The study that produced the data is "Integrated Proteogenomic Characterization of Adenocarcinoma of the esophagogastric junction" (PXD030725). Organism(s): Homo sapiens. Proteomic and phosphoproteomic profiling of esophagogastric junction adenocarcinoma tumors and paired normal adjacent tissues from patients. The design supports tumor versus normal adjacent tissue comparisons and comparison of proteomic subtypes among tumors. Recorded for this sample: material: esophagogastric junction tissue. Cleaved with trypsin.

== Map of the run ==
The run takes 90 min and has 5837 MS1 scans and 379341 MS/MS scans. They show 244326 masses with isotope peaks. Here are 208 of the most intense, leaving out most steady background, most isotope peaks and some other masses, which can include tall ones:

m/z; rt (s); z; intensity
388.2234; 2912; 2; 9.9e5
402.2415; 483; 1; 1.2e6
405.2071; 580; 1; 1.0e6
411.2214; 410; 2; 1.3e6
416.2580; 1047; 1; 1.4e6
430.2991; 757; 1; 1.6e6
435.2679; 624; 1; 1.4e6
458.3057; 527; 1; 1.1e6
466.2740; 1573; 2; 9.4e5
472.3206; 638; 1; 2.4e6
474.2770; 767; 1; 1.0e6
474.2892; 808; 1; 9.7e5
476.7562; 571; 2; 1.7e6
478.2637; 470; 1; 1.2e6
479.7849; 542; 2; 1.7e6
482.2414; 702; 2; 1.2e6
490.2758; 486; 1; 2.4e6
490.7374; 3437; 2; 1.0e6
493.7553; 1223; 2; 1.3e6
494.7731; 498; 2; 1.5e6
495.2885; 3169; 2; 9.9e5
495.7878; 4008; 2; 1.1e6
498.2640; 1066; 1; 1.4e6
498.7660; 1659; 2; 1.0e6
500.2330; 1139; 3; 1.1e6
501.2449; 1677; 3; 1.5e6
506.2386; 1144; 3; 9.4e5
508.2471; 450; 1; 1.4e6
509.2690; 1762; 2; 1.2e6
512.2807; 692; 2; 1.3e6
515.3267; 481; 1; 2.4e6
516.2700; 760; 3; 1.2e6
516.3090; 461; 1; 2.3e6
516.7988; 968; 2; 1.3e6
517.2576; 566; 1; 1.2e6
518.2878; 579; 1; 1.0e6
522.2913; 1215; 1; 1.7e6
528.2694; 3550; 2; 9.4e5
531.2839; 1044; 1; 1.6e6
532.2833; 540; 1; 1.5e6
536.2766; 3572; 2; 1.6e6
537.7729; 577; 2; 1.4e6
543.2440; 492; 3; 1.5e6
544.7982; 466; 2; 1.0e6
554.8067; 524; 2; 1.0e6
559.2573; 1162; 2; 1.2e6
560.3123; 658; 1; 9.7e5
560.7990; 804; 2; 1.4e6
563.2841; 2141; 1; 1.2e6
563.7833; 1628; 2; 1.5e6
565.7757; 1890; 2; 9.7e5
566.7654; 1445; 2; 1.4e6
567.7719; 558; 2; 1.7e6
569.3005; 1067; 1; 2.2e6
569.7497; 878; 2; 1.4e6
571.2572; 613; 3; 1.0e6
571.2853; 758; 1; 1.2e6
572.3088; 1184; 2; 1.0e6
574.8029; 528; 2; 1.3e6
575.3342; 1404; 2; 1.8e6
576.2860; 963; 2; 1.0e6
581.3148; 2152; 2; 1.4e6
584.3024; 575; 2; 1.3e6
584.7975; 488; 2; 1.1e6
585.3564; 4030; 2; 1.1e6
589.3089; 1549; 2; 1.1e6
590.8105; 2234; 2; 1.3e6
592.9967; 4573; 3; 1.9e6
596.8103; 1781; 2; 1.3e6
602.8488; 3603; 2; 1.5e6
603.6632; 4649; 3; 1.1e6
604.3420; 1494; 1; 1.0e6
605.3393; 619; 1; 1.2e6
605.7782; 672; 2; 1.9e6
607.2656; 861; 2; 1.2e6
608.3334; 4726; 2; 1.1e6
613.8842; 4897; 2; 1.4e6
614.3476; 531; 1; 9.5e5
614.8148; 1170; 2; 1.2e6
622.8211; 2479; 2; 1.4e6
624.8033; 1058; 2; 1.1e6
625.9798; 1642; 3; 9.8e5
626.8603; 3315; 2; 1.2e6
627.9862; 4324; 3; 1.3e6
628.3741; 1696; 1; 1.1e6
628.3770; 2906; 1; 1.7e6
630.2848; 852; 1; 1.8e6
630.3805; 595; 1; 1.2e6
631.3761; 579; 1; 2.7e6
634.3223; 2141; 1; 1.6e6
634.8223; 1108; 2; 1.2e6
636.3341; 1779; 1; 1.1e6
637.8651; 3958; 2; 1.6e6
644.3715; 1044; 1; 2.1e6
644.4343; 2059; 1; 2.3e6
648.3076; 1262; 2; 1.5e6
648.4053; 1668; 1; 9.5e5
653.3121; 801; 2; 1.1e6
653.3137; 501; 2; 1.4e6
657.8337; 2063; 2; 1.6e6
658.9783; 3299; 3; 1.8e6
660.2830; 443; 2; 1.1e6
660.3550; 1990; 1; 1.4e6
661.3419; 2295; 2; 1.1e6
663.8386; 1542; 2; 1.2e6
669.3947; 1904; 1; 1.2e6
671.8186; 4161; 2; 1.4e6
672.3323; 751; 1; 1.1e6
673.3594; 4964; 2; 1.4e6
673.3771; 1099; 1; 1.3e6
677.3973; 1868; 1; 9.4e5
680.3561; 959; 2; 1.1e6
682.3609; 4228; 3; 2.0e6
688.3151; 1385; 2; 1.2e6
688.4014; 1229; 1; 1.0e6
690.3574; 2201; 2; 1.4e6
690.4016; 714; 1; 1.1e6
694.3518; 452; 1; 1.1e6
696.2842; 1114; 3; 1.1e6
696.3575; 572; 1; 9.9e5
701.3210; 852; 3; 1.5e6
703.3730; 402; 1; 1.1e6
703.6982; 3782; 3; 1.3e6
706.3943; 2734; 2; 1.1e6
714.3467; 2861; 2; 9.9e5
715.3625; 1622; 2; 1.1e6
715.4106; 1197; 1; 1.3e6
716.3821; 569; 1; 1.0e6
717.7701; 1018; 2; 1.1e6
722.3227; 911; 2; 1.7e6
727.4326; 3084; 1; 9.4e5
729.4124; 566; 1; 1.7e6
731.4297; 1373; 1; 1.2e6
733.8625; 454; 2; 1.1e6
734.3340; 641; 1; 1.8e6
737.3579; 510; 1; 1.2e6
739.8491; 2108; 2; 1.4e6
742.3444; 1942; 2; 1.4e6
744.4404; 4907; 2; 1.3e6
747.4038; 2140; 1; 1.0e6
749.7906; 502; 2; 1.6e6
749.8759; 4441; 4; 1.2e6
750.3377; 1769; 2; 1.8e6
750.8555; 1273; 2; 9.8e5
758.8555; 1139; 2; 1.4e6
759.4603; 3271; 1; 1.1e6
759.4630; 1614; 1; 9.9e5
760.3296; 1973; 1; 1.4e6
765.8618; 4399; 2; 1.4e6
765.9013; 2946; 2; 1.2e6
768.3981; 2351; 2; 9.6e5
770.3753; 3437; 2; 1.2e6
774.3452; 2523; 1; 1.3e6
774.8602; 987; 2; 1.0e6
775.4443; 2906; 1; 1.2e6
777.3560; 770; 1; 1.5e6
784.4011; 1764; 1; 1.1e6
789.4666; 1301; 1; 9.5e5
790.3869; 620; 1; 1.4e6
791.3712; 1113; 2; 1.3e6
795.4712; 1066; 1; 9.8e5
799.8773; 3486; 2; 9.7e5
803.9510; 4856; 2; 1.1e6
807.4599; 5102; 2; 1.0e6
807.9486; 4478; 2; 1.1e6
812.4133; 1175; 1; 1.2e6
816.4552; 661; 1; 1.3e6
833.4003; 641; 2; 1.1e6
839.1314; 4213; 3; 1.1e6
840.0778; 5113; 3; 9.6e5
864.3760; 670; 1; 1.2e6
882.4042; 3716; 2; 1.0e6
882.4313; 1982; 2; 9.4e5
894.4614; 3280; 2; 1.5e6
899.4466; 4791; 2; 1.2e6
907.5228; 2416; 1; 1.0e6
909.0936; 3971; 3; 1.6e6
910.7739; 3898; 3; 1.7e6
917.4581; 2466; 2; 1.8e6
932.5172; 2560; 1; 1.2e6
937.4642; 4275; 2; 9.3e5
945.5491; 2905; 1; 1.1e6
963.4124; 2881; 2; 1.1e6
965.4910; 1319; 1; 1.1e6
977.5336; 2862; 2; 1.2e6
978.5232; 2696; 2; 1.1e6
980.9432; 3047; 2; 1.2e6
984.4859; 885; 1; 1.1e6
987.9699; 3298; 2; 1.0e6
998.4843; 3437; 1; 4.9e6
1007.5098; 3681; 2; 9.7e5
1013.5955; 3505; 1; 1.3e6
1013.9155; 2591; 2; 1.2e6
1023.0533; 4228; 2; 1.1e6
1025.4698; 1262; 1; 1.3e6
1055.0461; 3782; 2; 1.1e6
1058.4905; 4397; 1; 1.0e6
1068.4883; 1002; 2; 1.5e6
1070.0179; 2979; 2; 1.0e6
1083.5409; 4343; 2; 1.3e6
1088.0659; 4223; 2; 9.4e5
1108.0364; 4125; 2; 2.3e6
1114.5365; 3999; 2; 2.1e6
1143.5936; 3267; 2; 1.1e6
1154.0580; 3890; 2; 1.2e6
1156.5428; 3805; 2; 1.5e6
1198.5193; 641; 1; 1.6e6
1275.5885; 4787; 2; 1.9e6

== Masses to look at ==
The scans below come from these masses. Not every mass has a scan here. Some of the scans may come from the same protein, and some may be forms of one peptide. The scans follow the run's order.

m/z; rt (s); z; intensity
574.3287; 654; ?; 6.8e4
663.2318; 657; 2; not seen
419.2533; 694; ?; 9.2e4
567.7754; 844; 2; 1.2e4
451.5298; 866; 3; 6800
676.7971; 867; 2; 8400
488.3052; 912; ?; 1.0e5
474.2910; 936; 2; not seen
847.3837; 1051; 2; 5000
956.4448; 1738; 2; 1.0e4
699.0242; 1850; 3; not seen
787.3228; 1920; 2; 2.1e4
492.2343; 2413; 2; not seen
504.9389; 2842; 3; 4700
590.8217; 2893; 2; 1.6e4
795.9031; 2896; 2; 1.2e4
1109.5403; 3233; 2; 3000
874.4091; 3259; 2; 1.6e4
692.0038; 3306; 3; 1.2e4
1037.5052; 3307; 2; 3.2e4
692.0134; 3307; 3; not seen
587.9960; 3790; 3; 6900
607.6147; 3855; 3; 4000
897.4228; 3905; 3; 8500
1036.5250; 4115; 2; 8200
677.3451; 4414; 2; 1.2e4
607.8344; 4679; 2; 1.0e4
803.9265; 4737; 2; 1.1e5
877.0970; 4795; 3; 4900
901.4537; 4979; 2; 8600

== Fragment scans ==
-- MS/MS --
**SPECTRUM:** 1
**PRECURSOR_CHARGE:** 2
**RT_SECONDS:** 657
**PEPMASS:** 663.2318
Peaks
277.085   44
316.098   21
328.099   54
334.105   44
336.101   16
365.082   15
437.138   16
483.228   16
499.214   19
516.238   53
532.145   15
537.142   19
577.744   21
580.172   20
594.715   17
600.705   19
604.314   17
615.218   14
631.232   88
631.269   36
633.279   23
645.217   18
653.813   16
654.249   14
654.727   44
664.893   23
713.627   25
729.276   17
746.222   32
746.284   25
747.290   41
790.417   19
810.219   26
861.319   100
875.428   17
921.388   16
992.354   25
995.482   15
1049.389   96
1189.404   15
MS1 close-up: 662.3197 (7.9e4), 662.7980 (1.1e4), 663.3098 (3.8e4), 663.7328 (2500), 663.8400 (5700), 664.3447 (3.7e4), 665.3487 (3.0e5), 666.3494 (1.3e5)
Peptide call: M(ox)EGMDDDPEDR
Est. probability: 0.99
Protein: Tight junction protein 2 (TJP2, Q9UDY2)
Annotated peaks:
- 516.238: y4
- 631.269: y5
- 746.284: y6
- 861.319: y7
- 992.354: y8
- 1049.389: y9
- 277.085: b2
- 334.105: b3
- 580.172: b5
- 810.219: b7
- 499.214: y4-NH3
- 729.276: y6-NH3
- 316.098: b3-H2O
- 746.222: b7-CH4SO
- 631.232: prec-CH4SO^2
- 654.727: prec-NH3^2

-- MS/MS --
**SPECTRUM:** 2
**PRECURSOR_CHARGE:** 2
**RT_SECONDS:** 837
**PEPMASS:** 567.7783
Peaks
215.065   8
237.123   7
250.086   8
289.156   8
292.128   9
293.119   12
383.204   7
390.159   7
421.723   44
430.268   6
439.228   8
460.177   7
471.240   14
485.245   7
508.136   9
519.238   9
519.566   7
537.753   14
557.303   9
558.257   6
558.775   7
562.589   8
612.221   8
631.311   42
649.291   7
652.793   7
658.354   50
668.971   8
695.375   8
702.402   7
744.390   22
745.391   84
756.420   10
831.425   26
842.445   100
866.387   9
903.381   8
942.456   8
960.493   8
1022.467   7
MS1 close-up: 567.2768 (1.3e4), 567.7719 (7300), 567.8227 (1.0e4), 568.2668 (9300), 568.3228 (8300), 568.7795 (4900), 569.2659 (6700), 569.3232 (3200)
Peptide call: YEPSGINAQR
Est. probability: 0.90
Protein: 1-phosphatidylinositol 4,5-bisphosphate phosphodiesterase beta-2 (PLCB2, Q00722)
Annotated peaks:
- 658.354: y6
- 745.391: y7
- 842.445: y8
- 421.723: y8^2
- 293.119: b2
- 390.159: b3
- 558.775: prec-H2O^2

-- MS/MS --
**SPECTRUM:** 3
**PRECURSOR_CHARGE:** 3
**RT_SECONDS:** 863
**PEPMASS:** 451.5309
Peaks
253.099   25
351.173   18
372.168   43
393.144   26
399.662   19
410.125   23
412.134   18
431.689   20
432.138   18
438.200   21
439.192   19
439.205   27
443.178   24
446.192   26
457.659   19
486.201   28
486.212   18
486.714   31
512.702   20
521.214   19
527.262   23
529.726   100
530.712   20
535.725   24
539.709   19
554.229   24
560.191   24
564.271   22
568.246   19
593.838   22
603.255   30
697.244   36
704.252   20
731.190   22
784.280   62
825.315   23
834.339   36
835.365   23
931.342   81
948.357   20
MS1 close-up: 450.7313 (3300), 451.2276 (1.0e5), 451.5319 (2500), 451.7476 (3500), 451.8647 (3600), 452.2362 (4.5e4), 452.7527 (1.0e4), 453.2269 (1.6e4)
Peptide call: FFSHFC(cam)HDQK
Est. probability: 0.95
Protein: Leucine--tRNA ligase, mitochondrial (LARS2, Q15031)
Annotated peaks:
- 527.262: y4
- 486.212: y7^2
- 529.726: y8^2
- 603.255: y9^2
- 539.709: b8^2
- 521.214: y8-NH3^2
- 530.712: b8-H2O^2
- 372.168: int FSH
- 560.191: int FC(cam)HD

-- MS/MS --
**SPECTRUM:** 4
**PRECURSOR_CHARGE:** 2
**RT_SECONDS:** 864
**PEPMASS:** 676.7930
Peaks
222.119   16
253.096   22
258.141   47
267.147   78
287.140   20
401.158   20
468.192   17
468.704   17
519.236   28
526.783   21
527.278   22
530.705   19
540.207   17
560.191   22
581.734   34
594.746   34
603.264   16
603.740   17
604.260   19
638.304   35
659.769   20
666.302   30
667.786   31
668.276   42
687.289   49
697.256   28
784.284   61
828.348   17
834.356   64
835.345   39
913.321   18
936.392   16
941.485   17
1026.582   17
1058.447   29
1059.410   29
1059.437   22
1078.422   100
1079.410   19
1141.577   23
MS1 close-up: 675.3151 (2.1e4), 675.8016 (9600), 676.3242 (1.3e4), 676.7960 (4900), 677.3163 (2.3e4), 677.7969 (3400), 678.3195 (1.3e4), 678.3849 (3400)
Peptide call: FFSHFC(cam)HDQK
Est. probability: 0.99
Protein: Leucine--tRNA ligase, mitochondrial (LARS2, Q15031)
Annotated peaks:
- 687.289: y5
- 834.356: y6
- 1058.447: y8
- 603.264: y9^2
- 519.236: b4
- 666.302: b5
- 1078.422: b8
- 603.740: b9^2
- 258.141: y2-NH3
- 530.705: b8-H2O^2
- 594.746: b9-H2O^2
- 267.147: a2
- 638.304: a5
- 667.786: prec-H2O^2
- 668.276: prec-NH3^2
- 560.191: int FC(cam)HD

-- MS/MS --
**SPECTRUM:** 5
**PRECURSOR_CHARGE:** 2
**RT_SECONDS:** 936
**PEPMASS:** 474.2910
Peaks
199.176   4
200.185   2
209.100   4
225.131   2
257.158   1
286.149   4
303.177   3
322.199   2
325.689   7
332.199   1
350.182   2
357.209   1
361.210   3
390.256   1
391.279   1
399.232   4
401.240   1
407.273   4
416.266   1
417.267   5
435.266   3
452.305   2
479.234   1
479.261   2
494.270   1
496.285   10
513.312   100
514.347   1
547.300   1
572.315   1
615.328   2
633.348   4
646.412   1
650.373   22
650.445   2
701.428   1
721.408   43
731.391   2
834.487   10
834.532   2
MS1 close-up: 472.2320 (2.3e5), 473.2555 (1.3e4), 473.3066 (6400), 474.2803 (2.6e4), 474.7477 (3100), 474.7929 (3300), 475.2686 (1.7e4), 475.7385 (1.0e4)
Peptide call: LLAHPLQR
Est. probability: 0.99
Protein: BRISC and BRCA1-A complex member 1 (BABAM1, Q9NWV8)
Annotated peaks:
- 303.177: y2
- 416.266: y3
- 513.312: y4
- 257.158: y4^2
- 650.373: y5
- 325.689: y5^2
- 721.408: y6
- 361.210: y6^2
- 834.487: y7
- 435.266: b4
- 286.149: y2-NH3
- 399.232: y3-NH3
- 496.285: y4-NH3
- 633.348: y5-NH3
- 417.267: b4-H2O
- 407.273: a4

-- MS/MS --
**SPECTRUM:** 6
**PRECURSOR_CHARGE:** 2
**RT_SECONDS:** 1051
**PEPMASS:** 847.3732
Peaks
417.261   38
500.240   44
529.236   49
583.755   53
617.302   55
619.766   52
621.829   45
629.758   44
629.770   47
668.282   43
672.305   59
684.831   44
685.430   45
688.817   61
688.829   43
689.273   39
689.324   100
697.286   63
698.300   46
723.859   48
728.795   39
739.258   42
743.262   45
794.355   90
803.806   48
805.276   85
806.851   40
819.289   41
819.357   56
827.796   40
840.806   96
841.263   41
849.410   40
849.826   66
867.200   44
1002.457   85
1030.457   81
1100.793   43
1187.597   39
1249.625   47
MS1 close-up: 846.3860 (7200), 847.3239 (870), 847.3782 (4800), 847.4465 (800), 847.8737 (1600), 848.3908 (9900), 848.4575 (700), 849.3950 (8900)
Peptide call: GC(cam)TPLHYAATSDTDGK
Est. probability: 0.55
Also possible: GC(cam)TPLYHAATSDTDGK 0.05
Protein: Serine/threonine-protein phosphatase 6 regulatory ankyrin repeat subunit A (ANKRD28, O15084), if the peptide is right
Annotated peaks under the best match:
- 794.355: y8
- 529.236: b5

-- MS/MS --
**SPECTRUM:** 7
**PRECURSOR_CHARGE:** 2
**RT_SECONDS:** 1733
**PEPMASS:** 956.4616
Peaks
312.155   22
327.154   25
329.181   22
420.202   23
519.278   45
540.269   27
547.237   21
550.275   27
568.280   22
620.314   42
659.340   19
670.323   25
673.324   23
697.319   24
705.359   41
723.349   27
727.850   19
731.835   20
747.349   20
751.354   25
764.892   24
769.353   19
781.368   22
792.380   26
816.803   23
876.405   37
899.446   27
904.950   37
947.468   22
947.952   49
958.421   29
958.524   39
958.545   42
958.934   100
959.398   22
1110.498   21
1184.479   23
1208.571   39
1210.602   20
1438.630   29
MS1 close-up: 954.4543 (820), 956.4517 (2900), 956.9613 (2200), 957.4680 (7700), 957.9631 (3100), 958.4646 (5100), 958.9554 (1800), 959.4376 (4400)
Peptide call: DTIQHQQGEAVWVSEGK
Est. probability: 0.90
Protein: Tight junction protein 2 (TJP2, Q9UDY2)
Annotated peaks:
- 420.202: y4
- 519.278: y5
- 705.359: y6
- 727.850: y13^2
- 723.349: b6
- 697.319: b12^2
- 312.155: b3-H2O
- 781.368: b14-H2O^2
- 947.468: prec-H2O^2
- 947.952: prec-NH3^2

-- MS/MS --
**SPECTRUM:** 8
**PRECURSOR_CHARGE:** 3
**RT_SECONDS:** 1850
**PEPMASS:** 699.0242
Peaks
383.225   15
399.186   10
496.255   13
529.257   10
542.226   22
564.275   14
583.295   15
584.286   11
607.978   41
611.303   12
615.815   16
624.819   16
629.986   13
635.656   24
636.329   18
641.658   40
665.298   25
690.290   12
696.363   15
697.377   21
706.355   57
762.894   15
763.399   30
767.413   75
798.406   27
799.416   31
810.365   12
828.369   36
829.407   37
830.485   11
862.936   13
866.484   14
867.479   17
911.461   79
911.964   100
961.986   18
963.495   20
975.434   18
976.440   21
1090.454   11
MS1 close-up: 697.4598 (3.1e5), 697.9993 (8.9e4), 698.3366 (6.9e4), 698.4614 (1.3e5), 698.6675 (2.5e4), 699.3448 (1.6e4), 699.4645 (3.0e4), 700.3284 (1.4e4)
Peptide call: TATPEAIYGTSHVAISPSHR
Est. probability: 0.99
Protein: Leucine--tRNA ligase, mitochondrial (LARS2, Q15031)
Annotated peaks:
- 496.255: y4
- 583.295: y5
- 767.413: y7
- 866.484: y8
- 624.819: y12^2
- 706.355: y13^2
- 762.894: y14^2
- 798.406: y15^2
- 862.936: y16^2
- 911.461: y17^2
- 607.978: y17^3
- 961.986: y18^2
- 641.658: y18^3
- 615.815: y12-H2O^2
- 829.407: b8-H2O
- 399.186: int ATPE
- 911.964: y17^2 M+1

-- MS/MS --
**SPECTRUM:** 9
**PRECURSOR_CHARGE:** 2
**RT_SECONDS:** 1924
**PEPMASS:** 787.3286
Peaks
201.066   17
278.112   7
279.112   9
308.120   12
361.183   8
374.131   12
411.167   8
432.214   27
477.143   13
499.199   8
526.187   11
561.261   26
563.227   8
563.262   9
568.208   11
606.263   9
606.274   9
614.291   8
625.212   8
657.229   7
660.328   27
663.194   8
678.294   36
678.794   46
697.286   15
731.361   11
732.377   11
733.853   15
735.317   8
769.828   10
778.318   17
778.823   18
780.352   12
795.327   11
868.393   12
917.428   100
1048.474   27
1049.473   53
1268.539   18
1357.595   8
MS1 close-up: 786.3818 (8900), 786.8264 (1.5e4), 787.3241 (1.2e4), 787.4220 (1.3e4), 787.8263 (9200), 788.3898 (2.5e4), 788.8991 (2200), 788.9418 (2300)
Peptide call: W(diox)SGYMEGAVEAGER
Est. probability: 0.90
Protein: Amine oxidase [flavin-containing] B (MAOB, P27338) (or a close relative)
Annotated peaks:
- 361.183: y3
- 432.214: y4
- 561.261: y5
- 660.328: y6
- 731.361: y7
- 917.428: y9
- 1048.474: y10
- 606.274: y11^2
- 1268.539: y12
- 678.294: y13^2
- 526.187: b4
- 657.229: b5
- 278.112: a2
- 778.318: prec-H2O^2
- 778.823: prec-NH3^2
- 308.120: int SGY
- 678.794: y13^2 M+1

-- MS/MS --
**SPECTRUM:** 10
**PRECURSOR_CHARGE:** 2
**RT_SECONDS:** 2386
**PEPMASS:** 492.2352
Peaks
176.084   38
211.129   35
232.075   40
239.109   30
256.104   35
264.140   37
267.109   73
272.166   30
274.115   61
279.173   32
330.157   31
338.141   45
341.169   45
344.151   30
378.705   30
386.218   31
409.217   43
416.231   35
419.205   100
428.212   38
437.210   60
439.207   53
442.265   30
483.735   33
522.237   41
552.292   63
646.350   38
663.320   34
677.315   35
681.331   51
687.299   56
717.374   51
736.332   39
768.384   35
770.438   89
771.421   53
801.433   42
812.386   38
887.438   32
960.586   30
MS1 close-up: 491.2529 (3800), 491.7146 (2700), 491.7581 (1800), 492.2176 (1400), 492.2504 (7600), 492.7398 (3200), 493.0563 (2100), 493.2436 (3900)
Peptide call: EHAVMHLF
Est. probability: 0.95
Protein: Leucine--tRNA ligase, mitochondrial (LARS2, Q15031)
Annotated peaks:
- 279.173: y2
- 416.231: y3
- 646.350: y5
- 717.374: y6
- 267.109: b2
- 338.141: b3
- 437.210: b4
- 419.205: b4-H2O
- 687.299: b6-H2O
- 344.151: b6-H2O^2
- 239.109: a2
- 409.217: a4
- 483.735: prec-NH3^2

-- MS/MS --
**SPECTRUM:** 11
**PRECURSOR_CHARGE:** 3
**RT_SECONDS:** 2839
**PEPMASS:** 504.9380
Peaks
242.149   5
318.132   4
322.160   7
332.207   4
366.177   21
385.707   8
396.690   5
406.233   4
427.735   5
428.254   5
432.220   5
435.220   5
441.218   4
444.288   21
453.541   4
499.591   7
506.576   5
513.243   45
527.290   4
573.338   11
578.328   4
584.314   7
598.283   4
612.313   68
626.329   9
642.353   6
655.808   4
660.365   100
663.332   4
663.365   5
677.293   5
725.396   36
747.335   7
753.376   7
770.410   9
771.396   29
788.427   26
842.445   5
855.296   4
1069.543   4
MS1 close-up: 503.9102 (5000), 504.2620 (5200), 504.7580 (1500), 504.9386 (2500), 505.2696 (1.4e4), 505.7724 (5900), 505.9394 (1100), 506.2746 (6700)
Peptide call: VHEFVLQSELGVR
Est. probability: 0.99
Protein: Leucine--tRNA ligase, mitochondrial (LARS2, Q15031)
Annotated peaks:
- 444.288: y4
- 573.338: y5
- 660.365: y6
- 788.427: y7
- 366.177: b3
- 513.243: b4
- 612.313: b5
- 725.396: b6
- 1069.543: b9
- 642.353: y6-H2O
- 770.410: y7-H2O
- 771.396: y7-NH3
- 385.707: y7-H2O^2
- 584.314: a5
- 242.149: int LQ

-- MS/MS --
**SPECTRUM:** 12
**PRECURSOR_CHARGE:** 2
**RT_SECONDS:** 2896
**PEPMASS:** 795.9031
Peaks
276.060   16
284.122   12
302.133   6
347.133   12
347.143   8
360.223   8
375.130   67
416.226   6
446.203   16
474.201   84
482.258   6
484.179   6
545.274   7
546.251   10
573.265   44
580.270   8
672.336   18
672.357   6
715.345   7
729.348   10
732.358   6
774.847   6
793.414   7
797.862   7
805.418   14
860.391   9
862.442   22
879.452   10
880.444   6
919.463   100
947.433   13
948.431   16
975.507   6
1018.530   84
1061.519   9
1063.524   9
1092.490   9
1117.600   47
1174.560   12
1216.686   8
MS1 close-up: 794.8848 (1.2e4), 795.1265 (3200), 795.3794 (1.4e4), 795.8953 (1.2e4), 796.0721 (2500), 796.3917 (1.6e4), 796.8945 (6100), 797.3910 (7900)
Peptide call: C(cam)DVVVVGGGISGMAAAK
Est. probability: 0.99
Protein: Amine oxidase [flavin-containing] B (MAOB, P27338)
Annotated peaks:
- 360.223: y4
- 805.418: y9
- 862.442: y10
- 919.463: y11
- 1018.530: y12
- 1117.600: y13
- 276.060: b2
- 375.130: b3
- 474.201: b4
- 573.265: b5
- 672.336: b6
- 729.348: b7
- 347.143: a3
- 446.203: a4
- 545.274: a5

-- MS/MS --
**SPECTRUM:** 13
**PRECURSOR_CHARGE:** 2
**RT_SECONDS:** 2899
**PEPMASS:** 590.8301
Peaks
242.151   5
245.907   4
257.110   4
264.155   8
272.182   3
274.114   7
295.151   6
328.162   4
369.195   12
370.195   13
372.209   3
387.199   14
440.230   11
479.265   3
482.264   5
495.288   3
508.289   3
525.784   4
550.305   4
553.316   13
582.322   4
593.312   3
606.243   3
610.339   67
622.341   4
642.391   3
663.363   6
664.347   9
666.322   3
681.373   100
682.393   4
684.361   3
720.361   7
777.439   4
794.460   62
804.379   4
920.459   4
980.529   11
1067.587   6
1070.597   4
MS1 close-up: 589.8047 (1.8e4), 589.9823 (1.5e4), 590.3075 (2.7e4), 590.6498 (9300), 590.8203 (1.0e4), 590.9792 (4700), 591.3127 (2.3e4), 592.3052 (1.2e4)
Peptide call: LSWLAGLQHR
Est. probability: 0.99
Protein: GH3 domain-containing protein (GHDC, Q8N2G8)
Annotated peaks:
- 440.230: y3
- 553.316: y4
- 610.339: y5
- 681.373: y6
- 794.460: y7
- 980.529: y8
- 1067.587: y9
- 387.199: b3
- 295.151: y2-NH3
- 593.312: y5-NH3
- 664.347: y6-NH3
- 777.439: y7-NH3
- 482.264: y8-NH3^2
- 525.784: y9-NH3^2
- 369.195: b3-H2O
- 582.322: prec-NH3^2
- 274.114: int SW

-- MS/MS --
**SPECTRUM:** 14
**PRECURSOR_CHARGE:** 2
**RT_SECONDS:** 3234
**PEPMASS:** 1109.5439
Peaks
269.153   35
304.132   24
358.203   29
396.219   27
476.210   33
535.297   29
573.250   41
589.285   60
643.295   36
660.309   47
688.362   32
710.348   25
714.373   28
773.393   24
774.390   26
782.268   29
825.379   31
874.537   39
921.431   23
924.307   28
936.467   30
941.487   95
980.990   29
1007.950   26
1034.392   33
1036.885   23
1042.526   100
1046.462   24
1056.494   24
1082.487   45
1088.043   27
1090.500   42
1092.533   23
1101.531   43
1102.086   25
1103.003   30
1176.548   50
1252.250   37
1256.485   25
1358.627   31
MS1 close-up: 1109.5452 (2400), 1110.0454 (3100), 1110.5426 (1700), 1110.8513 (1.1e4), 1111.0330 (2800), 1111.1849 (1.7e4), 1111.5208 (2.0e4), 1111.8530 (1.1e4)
Peptide call: GASVLAVDENGYTPALAC(cam)APNK
Est. probability: 0.90
Protein: Serine/threonine-protein phosphatase 6 regulatory ankyrin repeat subunit A (ANKRD28, O15084)
Annotated peaks:
- 358.203: y3
- 589.285: y5
- 660.309: y6
- 773.393: y7
- 941.487: y9
- 1042.526: y10
- 1176.548: b12
- 643.295: y6-NH3
- 1358.627: y13-H2O

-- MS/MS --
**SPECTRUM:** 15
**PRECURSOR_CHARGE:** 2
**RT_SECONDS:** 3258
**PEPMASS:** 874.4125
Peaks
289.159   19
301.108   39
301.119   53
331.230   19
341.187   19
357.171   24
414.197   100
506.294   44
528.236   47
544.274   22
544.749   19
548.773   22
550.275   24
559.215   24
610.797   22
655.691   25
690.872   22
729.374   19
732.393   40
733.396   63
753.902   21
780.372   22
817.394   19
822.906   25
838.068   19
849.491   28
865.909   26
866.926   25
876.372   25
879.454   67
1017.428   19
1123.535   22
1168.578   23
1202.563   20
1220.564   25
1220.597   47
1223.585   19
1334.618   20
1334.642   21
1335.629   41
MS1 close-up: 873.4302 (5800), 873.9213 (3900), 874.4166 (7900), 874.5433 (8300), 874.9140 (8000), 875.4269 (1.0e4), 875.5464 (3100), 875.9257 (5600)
Peptide call: NDAINPEDFPEPVYK
Est. probability: 0.99
Protein: 1-phosphatidylinositol 4,5-bisphosphate phosphodiesterase beta-2 (PLCB2, Q00722)
Annotated peaks:
- 506.294: y4
- 732.393: y6
- 879.454: y7
- 1123.535: y9
- 1220.597: y10
- 610.797: y10^2
- 1334.618: y11
- 817.394: y14^2
- 301.119: b3
- 414.197: b4
- 528.236: b5
- 1202.563: y10-H2O
- 865.909: prec-NH3^2

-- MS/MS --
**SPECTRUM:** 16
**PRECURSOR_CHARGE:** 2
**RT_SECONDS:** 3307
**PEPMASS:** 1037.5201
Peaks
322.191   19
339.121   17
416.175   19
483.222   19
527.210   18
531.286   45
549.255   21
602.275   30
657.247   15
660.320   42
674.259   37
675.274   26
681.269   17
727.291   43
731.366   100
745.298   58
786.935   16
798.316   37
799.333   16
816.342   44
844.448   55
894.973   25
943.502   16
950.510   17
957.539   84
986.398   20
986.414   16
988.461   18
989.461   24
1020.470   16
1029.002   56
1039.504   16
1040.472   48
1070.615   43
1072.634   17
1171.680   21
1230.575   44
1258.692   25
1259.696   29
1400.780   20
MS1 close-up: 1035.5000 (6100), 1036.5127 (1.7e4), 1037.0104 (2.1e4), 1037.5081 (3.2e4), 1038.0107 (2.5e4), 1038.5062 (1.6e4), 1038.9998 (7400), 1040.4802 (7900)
Peptide call: EGTQEEAASTLLLAEAQQGK
Est. probability: 0.99
Protein: GH3 domain-containing protein (GHDC, Q8N2G8)
Annotated peaks:
- 531.286: y5
- 731.366: y7
- 844.448: y8
- 957.539: y9
- 1070.615: y10
- 1258.692: y12
- 1400.780: y14
- 416.175: b4
- 674.259: b6
- 745.298: b7
- 816.342: b8
- 1230.575: b12
- 527.210: b5-H2O
- 727.291: b7-H2O
- 798.316: b8-H2O
- 986.398: b10-H2O
- 1029.002: prec-NH3^2
- 1259.696: y12 M+1

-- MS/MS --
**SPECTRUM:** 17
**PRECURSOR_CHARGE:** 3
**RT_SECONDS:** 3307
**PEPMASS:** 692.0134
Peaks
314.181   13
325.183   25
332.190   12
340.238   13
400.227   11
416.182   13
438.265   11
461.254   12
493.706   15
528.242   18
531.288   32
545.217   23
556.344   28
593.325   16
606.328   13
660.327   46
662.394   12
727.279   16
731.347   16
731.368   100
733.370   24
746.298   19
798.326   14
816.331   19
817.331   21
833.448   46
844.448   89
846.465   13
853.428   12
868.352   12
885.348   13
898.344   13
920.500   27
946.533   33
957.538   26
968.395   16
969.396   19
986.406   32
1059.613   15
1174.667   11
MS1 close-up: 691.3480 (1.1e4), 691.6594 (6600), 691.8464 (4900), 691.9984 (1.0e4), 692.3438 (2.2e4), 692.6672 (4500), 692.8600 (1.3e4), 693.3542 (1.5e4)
The same neutral mass as scan 16, in a different charge state and at about the same time. Shared peaks include that scan's b4, b8, y5, y7, y8 and y9.
Peptide call: EGTQEEAASTLLLAEAQQGK
Est. probability: 0.90
Protein: GH3 domain-containing protein (GHDC, Q8N2G8)
Annotated peaks:
- 332.190: y3
- 531.288: y5
- 660.327: y6
- 731.368: y7
- 844.448: y8
- 957.538: y9
- 416.182: b4
- 545.217: b5
- 816.331: b8
- 314.181: y3-H2O
- 727.279: b7-H2O
- 798.326: b8-H2O
- 885.348: b9-H2O
- 986.406: b10-H2O

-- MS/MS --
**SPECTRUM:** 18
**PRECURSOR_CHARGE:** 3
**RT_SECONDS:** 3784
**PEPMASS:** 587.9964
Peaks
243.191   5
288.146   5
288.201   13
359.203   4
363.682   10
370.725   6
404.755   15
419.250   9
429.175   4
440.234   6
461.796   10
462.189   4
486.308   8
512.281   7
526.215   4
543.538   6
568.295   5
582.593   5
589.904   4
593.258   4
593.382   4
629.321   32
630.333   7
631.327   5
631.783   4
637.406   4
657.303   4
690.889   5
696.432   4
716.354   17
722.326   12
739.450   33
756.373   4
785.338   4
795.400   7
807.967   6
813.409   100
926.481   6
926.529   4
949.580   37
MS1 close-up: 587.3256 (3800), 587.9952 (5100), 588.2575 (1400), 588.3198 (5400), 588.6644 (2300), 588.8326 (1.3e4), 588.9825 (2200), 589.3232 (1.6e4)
Peptide call: FPLKPGVPLPSPEDLR
Est. probability: 0.99
Protein: 1-phosphatidylinositol 4,5-bisphosphate phosphodiesterase beta-2 (PLCB2, Q00722)
Annotated peaks:
- 288.201: y2
- 629.321: y5
- 716.354: y6
- 813.409: y7
- 926.481: y8
- 512.281: y9^2
- 807.967: y15^2
- 486.308: b4
- 739.450: b7
- 949.580: b9
- 795.400: y7-H2O
- 630.333: y12-NH3^2
- 526.215: int PSPED

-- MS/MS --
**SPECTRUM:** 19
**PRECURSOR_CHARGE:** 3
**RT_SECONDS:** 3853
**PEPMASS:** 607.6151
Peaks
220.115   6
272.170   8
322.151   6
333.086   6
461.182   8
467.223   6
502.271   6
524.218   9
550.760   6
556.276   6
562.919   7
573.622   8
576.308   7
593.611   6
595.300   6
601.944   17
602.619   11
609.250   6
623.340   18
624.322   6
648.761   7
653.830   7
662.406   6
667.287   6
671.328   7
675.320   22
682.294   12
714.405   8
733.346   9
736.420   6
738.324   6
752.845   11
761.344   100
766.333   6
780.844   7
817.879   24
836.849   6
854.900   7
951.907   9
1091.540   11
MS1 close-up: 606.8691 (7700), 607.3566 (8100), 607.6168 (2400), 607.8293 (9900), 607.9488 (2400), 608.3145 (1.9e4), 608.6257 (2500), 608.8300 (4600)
Peptide call: WIGDC(cam)VGC(cam)HLDFTLK
Est. probability: 0.90
Protein: Leucine--tRNA ligase, mitochondrial (LARS2, Q15031)
Annotated peaks:
- 623.340: y5
- 736.420: y6
- 595.300: y10^2
- 675.320: y11^2
- 761.344: y13^2
- 817.879: y14^2
- 752.845: y13-NH3^2
- 601.944: prec-NH3^3
- 333.086: int GDC(cam)

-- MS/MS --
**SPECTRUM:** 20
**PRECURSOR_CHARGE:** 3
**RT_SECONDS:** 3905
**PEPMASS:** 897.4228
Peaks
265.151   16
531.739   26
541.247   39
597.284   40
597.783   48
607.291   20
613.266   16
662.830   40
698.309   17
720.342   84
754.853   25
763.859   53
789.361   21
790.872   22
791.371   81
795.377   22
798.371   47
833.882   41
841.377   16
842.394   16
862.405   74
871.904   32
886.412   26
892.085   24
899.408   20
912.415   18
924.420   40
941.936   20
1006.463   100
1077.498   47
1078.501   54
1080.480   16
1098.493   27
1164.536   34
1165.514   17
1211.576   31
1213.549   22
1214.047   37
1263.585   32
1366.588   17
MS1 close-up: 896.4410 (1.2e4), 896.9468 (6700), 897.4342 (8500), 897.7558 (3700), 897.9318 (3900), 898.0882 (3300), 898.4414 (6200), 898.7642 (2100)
Peptide call: LLDHGC(cam)VESSILDSSAGSAPHYEVF
Est. probability: 0.99
Protein: GH3 domain-containing protein (GHDC, Q8N2G8)
Annotated peaks:
- 265.151: y2
- 791.371: y6
- 862.405: y7
- 1006.463: y9
- 1077.498: y10
- 1164.536: y11
- 1366.588: y13
- 795.377: b7
- 924.420: b8
- 1098.493: b10
- 1211.576: b11
- 662.830: b12^2
- 720.342: b13^2
- 763.859: b14^2
- 1213.549: b23^2
- 1080.480: b10-H2O
- 597.284: b11-H2O^2
- 754.853: b14-H2O^2
- 798.371: b15-H2O^2
- 833.882: b16-H2O^2
- 597.783: b11-H2O^2 M+1
- 1078.501: y10 M+1
- 1214.047: b23^2 M+1

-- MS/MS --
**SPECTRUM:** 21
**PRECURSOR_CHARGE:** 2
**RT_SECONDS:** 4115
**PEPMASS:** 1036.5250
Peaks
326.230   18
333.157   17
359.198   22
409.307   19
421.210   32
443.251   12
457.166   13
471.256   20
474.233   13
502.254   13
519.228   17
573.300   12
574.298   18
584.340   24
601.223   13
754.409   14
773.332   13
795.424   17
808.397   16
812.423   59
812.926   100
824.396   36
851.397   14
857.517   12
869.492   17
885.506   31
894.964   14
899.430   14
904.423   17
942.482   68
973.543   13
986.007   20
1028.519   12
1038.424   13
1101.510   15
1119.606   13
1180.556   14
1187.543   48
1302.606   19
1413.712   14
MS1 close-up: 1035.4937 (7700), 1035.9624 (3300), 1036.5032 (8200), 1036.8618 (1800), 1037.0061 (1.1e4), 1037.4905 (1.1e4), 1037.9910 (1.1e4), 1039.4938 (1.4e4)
Peptide call: TSPYPIILSFENHVDSPR
Est. probability: 0.99
Protein: 1-phosphatidylinositol 4,5-bisphosphate phosphodiesterase beta-2 (PLCB2, Q00722)
Annotated peaks:
- 359.198: y3
- 474.233: y4
- 573.300: y5
- 824.396: y7
- 1187.543: y10
- 1413.712: y12
- 812.423: y14^2
- 942.482: y16^2
- 986.007: y17^2
- 885.506: b8
- 1119.606: b10
- 754.409: b7-H2O
- 857.517: a8
- 471.256: int PYPI
- 584.340: int PYPII
- 812.926: y14^2 M+1

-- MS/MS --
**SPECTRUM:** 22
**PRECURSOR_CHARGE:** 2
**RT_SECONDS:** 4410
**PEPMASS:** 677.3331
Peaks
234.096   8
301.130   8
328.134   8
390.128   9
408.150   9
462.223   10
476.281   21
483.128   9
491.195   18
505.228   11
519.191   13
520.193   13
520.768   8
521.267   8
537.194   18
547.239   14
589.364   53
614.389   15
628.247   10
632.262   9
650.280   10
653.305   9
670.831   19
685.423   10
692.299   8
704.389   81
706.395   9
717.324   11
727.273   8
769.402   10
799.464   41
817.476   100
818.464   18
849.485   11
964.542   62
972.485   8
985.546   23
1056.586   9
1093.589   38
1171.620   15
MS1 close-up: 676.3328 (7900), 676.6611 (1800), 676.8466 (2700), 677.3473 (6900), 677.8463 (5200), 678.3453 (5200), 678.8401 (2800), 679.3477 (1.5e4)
Peptide call: EMEFLDITSIR
Est. probability: 0.99
Protein: 1-phosphatidylinositol 4,5-bisphosphate phosphodiesterase beta-2 (PLCB2, Q00722)
Annotated peaks:
- 476.281: y4
- 589.364: y5
- 704.389: y6
- 817.476: y7
- 964.542: y8
- 1093.589: y9
- 390.128: b3
- 537.194: b4
- 650.280: b5
- 799.464: y7-H2O
- 519.191: b4-H2O
- 632.262: b5-H2O
- 505.228: int EFLD

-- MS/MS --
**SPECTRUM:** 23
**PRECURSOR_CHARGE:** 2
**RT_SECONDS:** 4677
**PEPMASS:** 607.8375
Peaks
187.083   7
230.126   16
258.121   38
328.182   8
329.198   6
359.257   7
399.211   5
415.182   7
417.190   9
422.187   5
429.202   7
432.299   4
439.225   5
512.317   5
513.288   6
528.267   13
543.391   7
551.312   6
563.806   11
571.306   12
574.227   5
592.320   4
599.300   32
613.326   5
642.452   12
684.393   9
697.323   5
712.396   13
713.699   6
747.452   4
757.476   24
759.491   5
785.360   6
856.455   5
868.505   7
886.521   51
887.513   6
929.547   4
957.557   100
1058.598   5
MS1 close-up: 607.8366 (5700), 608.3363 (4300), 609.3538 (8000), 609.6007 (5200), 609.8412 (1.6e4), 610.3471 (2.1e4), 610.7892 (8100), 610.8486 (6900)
Peptide call: AWAEDVLALVK
Est. probability: 0.99
Protein: 1-phosphatidylinositol 4,5-bisphosphate phosphodiesterase beta-2 (PLCB2, Q00722)
Annotated peaks:
- 642.452: y6
- 757.476: y7
- 886.521: y8
- 957.557: y9
- 258.121: b2
- 868.505: y8-H2O
- 563.806: y10-NH3^2
- 230.126: a2
- 328.182: int DVL
- 415.182: int AEDV

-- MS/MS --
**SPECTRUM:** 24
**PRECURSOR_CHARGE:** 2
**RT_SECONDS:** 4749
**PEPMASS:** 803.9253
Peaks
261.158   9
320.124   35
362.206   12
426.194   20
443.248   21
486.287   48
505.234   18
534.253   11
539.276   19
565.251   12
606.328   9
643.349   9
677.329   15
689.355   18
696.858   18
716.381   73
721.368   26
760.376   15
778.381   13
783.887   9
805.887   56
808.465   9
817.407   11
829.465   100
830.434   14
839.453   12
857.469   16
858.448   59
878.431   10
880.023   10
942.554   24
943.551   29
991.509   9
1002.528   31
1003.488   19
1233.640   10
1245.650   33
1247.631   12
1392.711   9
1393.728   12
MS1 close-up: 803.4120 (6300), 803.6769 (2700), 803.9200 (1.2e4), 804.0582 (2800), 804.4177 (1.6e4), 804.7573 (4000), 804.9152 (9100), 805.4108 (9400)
Peptide call: TIFGDMLLTEPLEK
Est. probability: 0.99
Protein: 1-phosphatidylinositol 4,5-bisphosphate phosphodiesterase beta-2 (PLCB2, Q00722)
Annotated peaks:
- 486.287: y4
- 716.381: y6
- 829.465: y7
- 942.554: y8
- 1245.650: y11
- 1392.711: y12
- 696.858: y12^2
- 362.206: b3
- 534.253: b5
- 778.381: b7
- 760.376: b7-H2O
- 320.124: int FGD
Likely interfering peptide: TLLDYWQALENSR/2 at m/z 804.90, with b4 443.248, y4 505.234, y6 689.355, y8 1003.488

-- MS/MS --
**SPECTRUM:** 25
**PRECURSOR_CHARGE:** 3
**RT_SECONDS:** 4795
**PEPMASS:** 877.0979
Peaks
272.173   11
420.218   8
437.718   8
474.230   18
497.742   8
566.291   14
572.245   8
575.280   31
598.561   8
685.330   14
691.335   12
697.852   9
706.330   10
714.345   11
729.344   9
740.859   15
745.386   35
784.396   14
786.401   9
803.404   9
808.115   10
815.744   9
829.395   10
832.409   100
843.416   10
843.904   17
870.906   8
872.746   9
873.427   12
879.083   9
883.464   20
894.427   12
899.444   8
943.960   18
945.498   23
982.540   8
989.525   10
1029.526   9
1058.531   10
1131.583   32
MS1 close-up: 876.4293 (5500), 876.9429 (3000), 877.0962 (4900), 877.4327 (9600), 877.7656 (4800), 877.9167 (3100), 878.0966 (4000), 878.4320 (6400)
Peptide call: SHEFALVVVNDDTAWLSGLTSDPR
Est. probability: 0.99
Protein: BRISC and BRCA1-A complex member 1 (BABAM1, Q9NWV8)
Annotated peaks:
- 272.173: y2
- 474.230: y4
- 575.280: y5
- 745.386: y7
- 832.409: y8
- 945.498: y9
- 1131.583: y10
- 566.291: y10^2
- 1029.526: y19^2
- 572.245: b5
- 685.330: b6
- 784.396: b7
- 883.464: b8
- 982.540: b9
- 714.345: b13^2
- 899.444: b16^2
- 740.859: b14-H2O^2

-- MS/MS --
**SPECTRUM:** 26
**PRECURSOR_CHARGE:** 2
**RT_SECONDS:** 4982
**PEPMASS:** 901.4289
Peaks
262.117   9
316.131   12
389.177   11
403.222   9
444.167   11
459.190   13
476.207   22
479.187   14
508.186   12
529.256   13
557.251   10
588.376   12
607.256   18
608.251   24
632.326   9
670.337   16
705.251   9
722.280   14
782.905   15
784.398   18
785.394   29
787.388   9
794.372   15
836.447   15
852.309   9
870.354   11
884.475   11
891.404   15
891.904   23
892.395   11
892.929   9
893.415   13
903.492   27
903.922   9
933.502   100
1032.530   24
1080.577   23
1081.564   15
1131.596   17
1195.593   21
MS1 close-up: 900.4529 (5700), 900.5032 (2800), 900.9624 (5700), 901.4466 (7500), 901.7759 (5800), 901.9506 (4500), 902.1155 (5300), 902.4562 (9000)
Peptide call: DVFNMDFPDNSFLLK
Est. probability: 0.90
Protein: 1-phosphatidylinositol 4,5-bisphosphate phosphodiesterase beta-2 (PLCB2, Q00722)
Annotated peaks:
- 836.447: y7
- 933.502: y8
- 1080.577: y9
- 1195.593: y10
- 794.372: y13^2
- 476.207: b4
- 607.256: b5
- 722.280: b6
- 459.190: b4-NH3
- 705.251: b6-NH3
- 852.309: b7-NH3
- 892.929: prec-NH3^2
- 508.186: int FNMD

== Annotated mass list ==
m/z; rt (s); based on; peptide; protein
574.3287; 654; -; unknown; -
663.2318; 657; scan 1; M(ox)EGMDDDPEDR; TJP2
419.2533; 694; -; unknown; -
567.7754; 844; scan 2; YEPSGINAQR; PLCB2
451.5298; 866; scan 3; FFSHFC(cam)HDQK; LARS2
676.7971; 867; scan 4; FFSHFC(cam)HDQK; LARS2
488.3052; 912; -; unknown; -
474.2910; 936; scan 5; LLAHPLQR; BABAM1
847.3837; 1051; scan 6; GC(cam)TPLHYAATSDTDGK (uncertain); ANKRD28, if the peptide is right
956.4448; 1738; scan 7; DTIQHQQGEAVWVSEGK; TJP2
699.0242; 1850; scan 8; TATPEAIYGTSHVAISPSHR; LARS2
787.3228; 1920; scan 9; W(diox)SGYMEGAVEAGER; MAOB (or a close relative)
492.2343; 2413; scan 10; EHAVMHLF; LARS2
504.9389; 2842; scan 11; VHEFVLQSELGVR; LARS2
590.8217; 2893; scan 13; LSWLAGLQHR; GHDC
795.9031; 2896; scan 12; C(cam)DVVVVGGGISGMAAAK; MAOB
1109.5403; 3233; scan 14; GASVLAVDENGYTPALAC(cam)APNK; ANKRD28
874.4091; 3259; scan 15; NDAINPEDFPEPVYK; PLCB2
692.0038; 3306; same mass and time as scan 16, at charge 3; EGTQEEAASTLLLAEAQQGK; GHDC
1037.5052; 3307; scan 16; EGTQEEAASTLLLAEAQQGK; GHDC
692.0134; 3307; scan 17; EGTQEEAASTLLLAEAQQGK; GHDC
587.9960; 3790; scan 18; FPLKPGVPLPSPEDLR; PLCB2
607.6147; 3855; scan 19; WIGDC(cam)VGC(cam)HLDFTLK; LARS2
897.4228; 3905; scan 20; LLDHGC(cam)VESSILDSSAGSAPHYEVF; GHDC
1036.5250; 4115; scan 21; TSPYPIILSFENHVDSPR; PLCB2
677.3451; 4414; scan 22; EMEFLDITSIR; PLCB2
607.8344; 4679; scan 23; AWAEDVLALVK; PLCB2
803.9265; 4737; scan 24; TIFGDMLLTEPLEK; PLCB2
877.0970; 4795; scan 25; SHEFALVVVNDDTAWLSGLTSDPR; BABAM1
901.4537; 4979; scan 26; DVFNMDFPDNSFLLK; PLCB2

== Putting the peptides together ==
- Scans 1 and 7: 2 peptides of Tight junction protein 2 (TJP2, Q9UDY2). These scans cover residues 873-900 of its 1190 residues.
- Scans 2, 15, 18, 21, 22, 23, 24 and 26: 8 peptides of 1-phosphatidylinositol 4,5-bisphosphate phosphodiesterase beta-2 (PLCB2, Q00722). These scans cover residues 55-65, 83-97, 125-135, 195-209, 274-283, 398-415 and 426-455 of its 1185 residues.
- Scans 3, 4, 8, 10, 11 and 19: 5 peptides of Leucine--tRNA ligase, mitochondrial (LARS2, Q15031). These scans cover residues 272-286, 300-319, 562-569, 573-582 and 866-878 of its 903 residues.
- Scans 5 and 25: 2 peptides of BRISC and BRCA1-A complex member 1 (BABAM1, Q9NWV8). These scans cover residues 141-164 and 298-305 of its 329 residues.
- Scans 9 and 12: 2 peptides of Amine oxidase [flavin-containing] B (MAOB, P27338). These scans cover residues 5-21 and 432-445 of its 520 residues. 1 of the peptides could also come from a close relative.
- Scans 13, 16, 17 and 20: 3 peptides of GH3 domain-containing protein (GHDC, Q8N2G8). These scans cover residues 29-38, 328-347 and 418-442 of its 530 residues.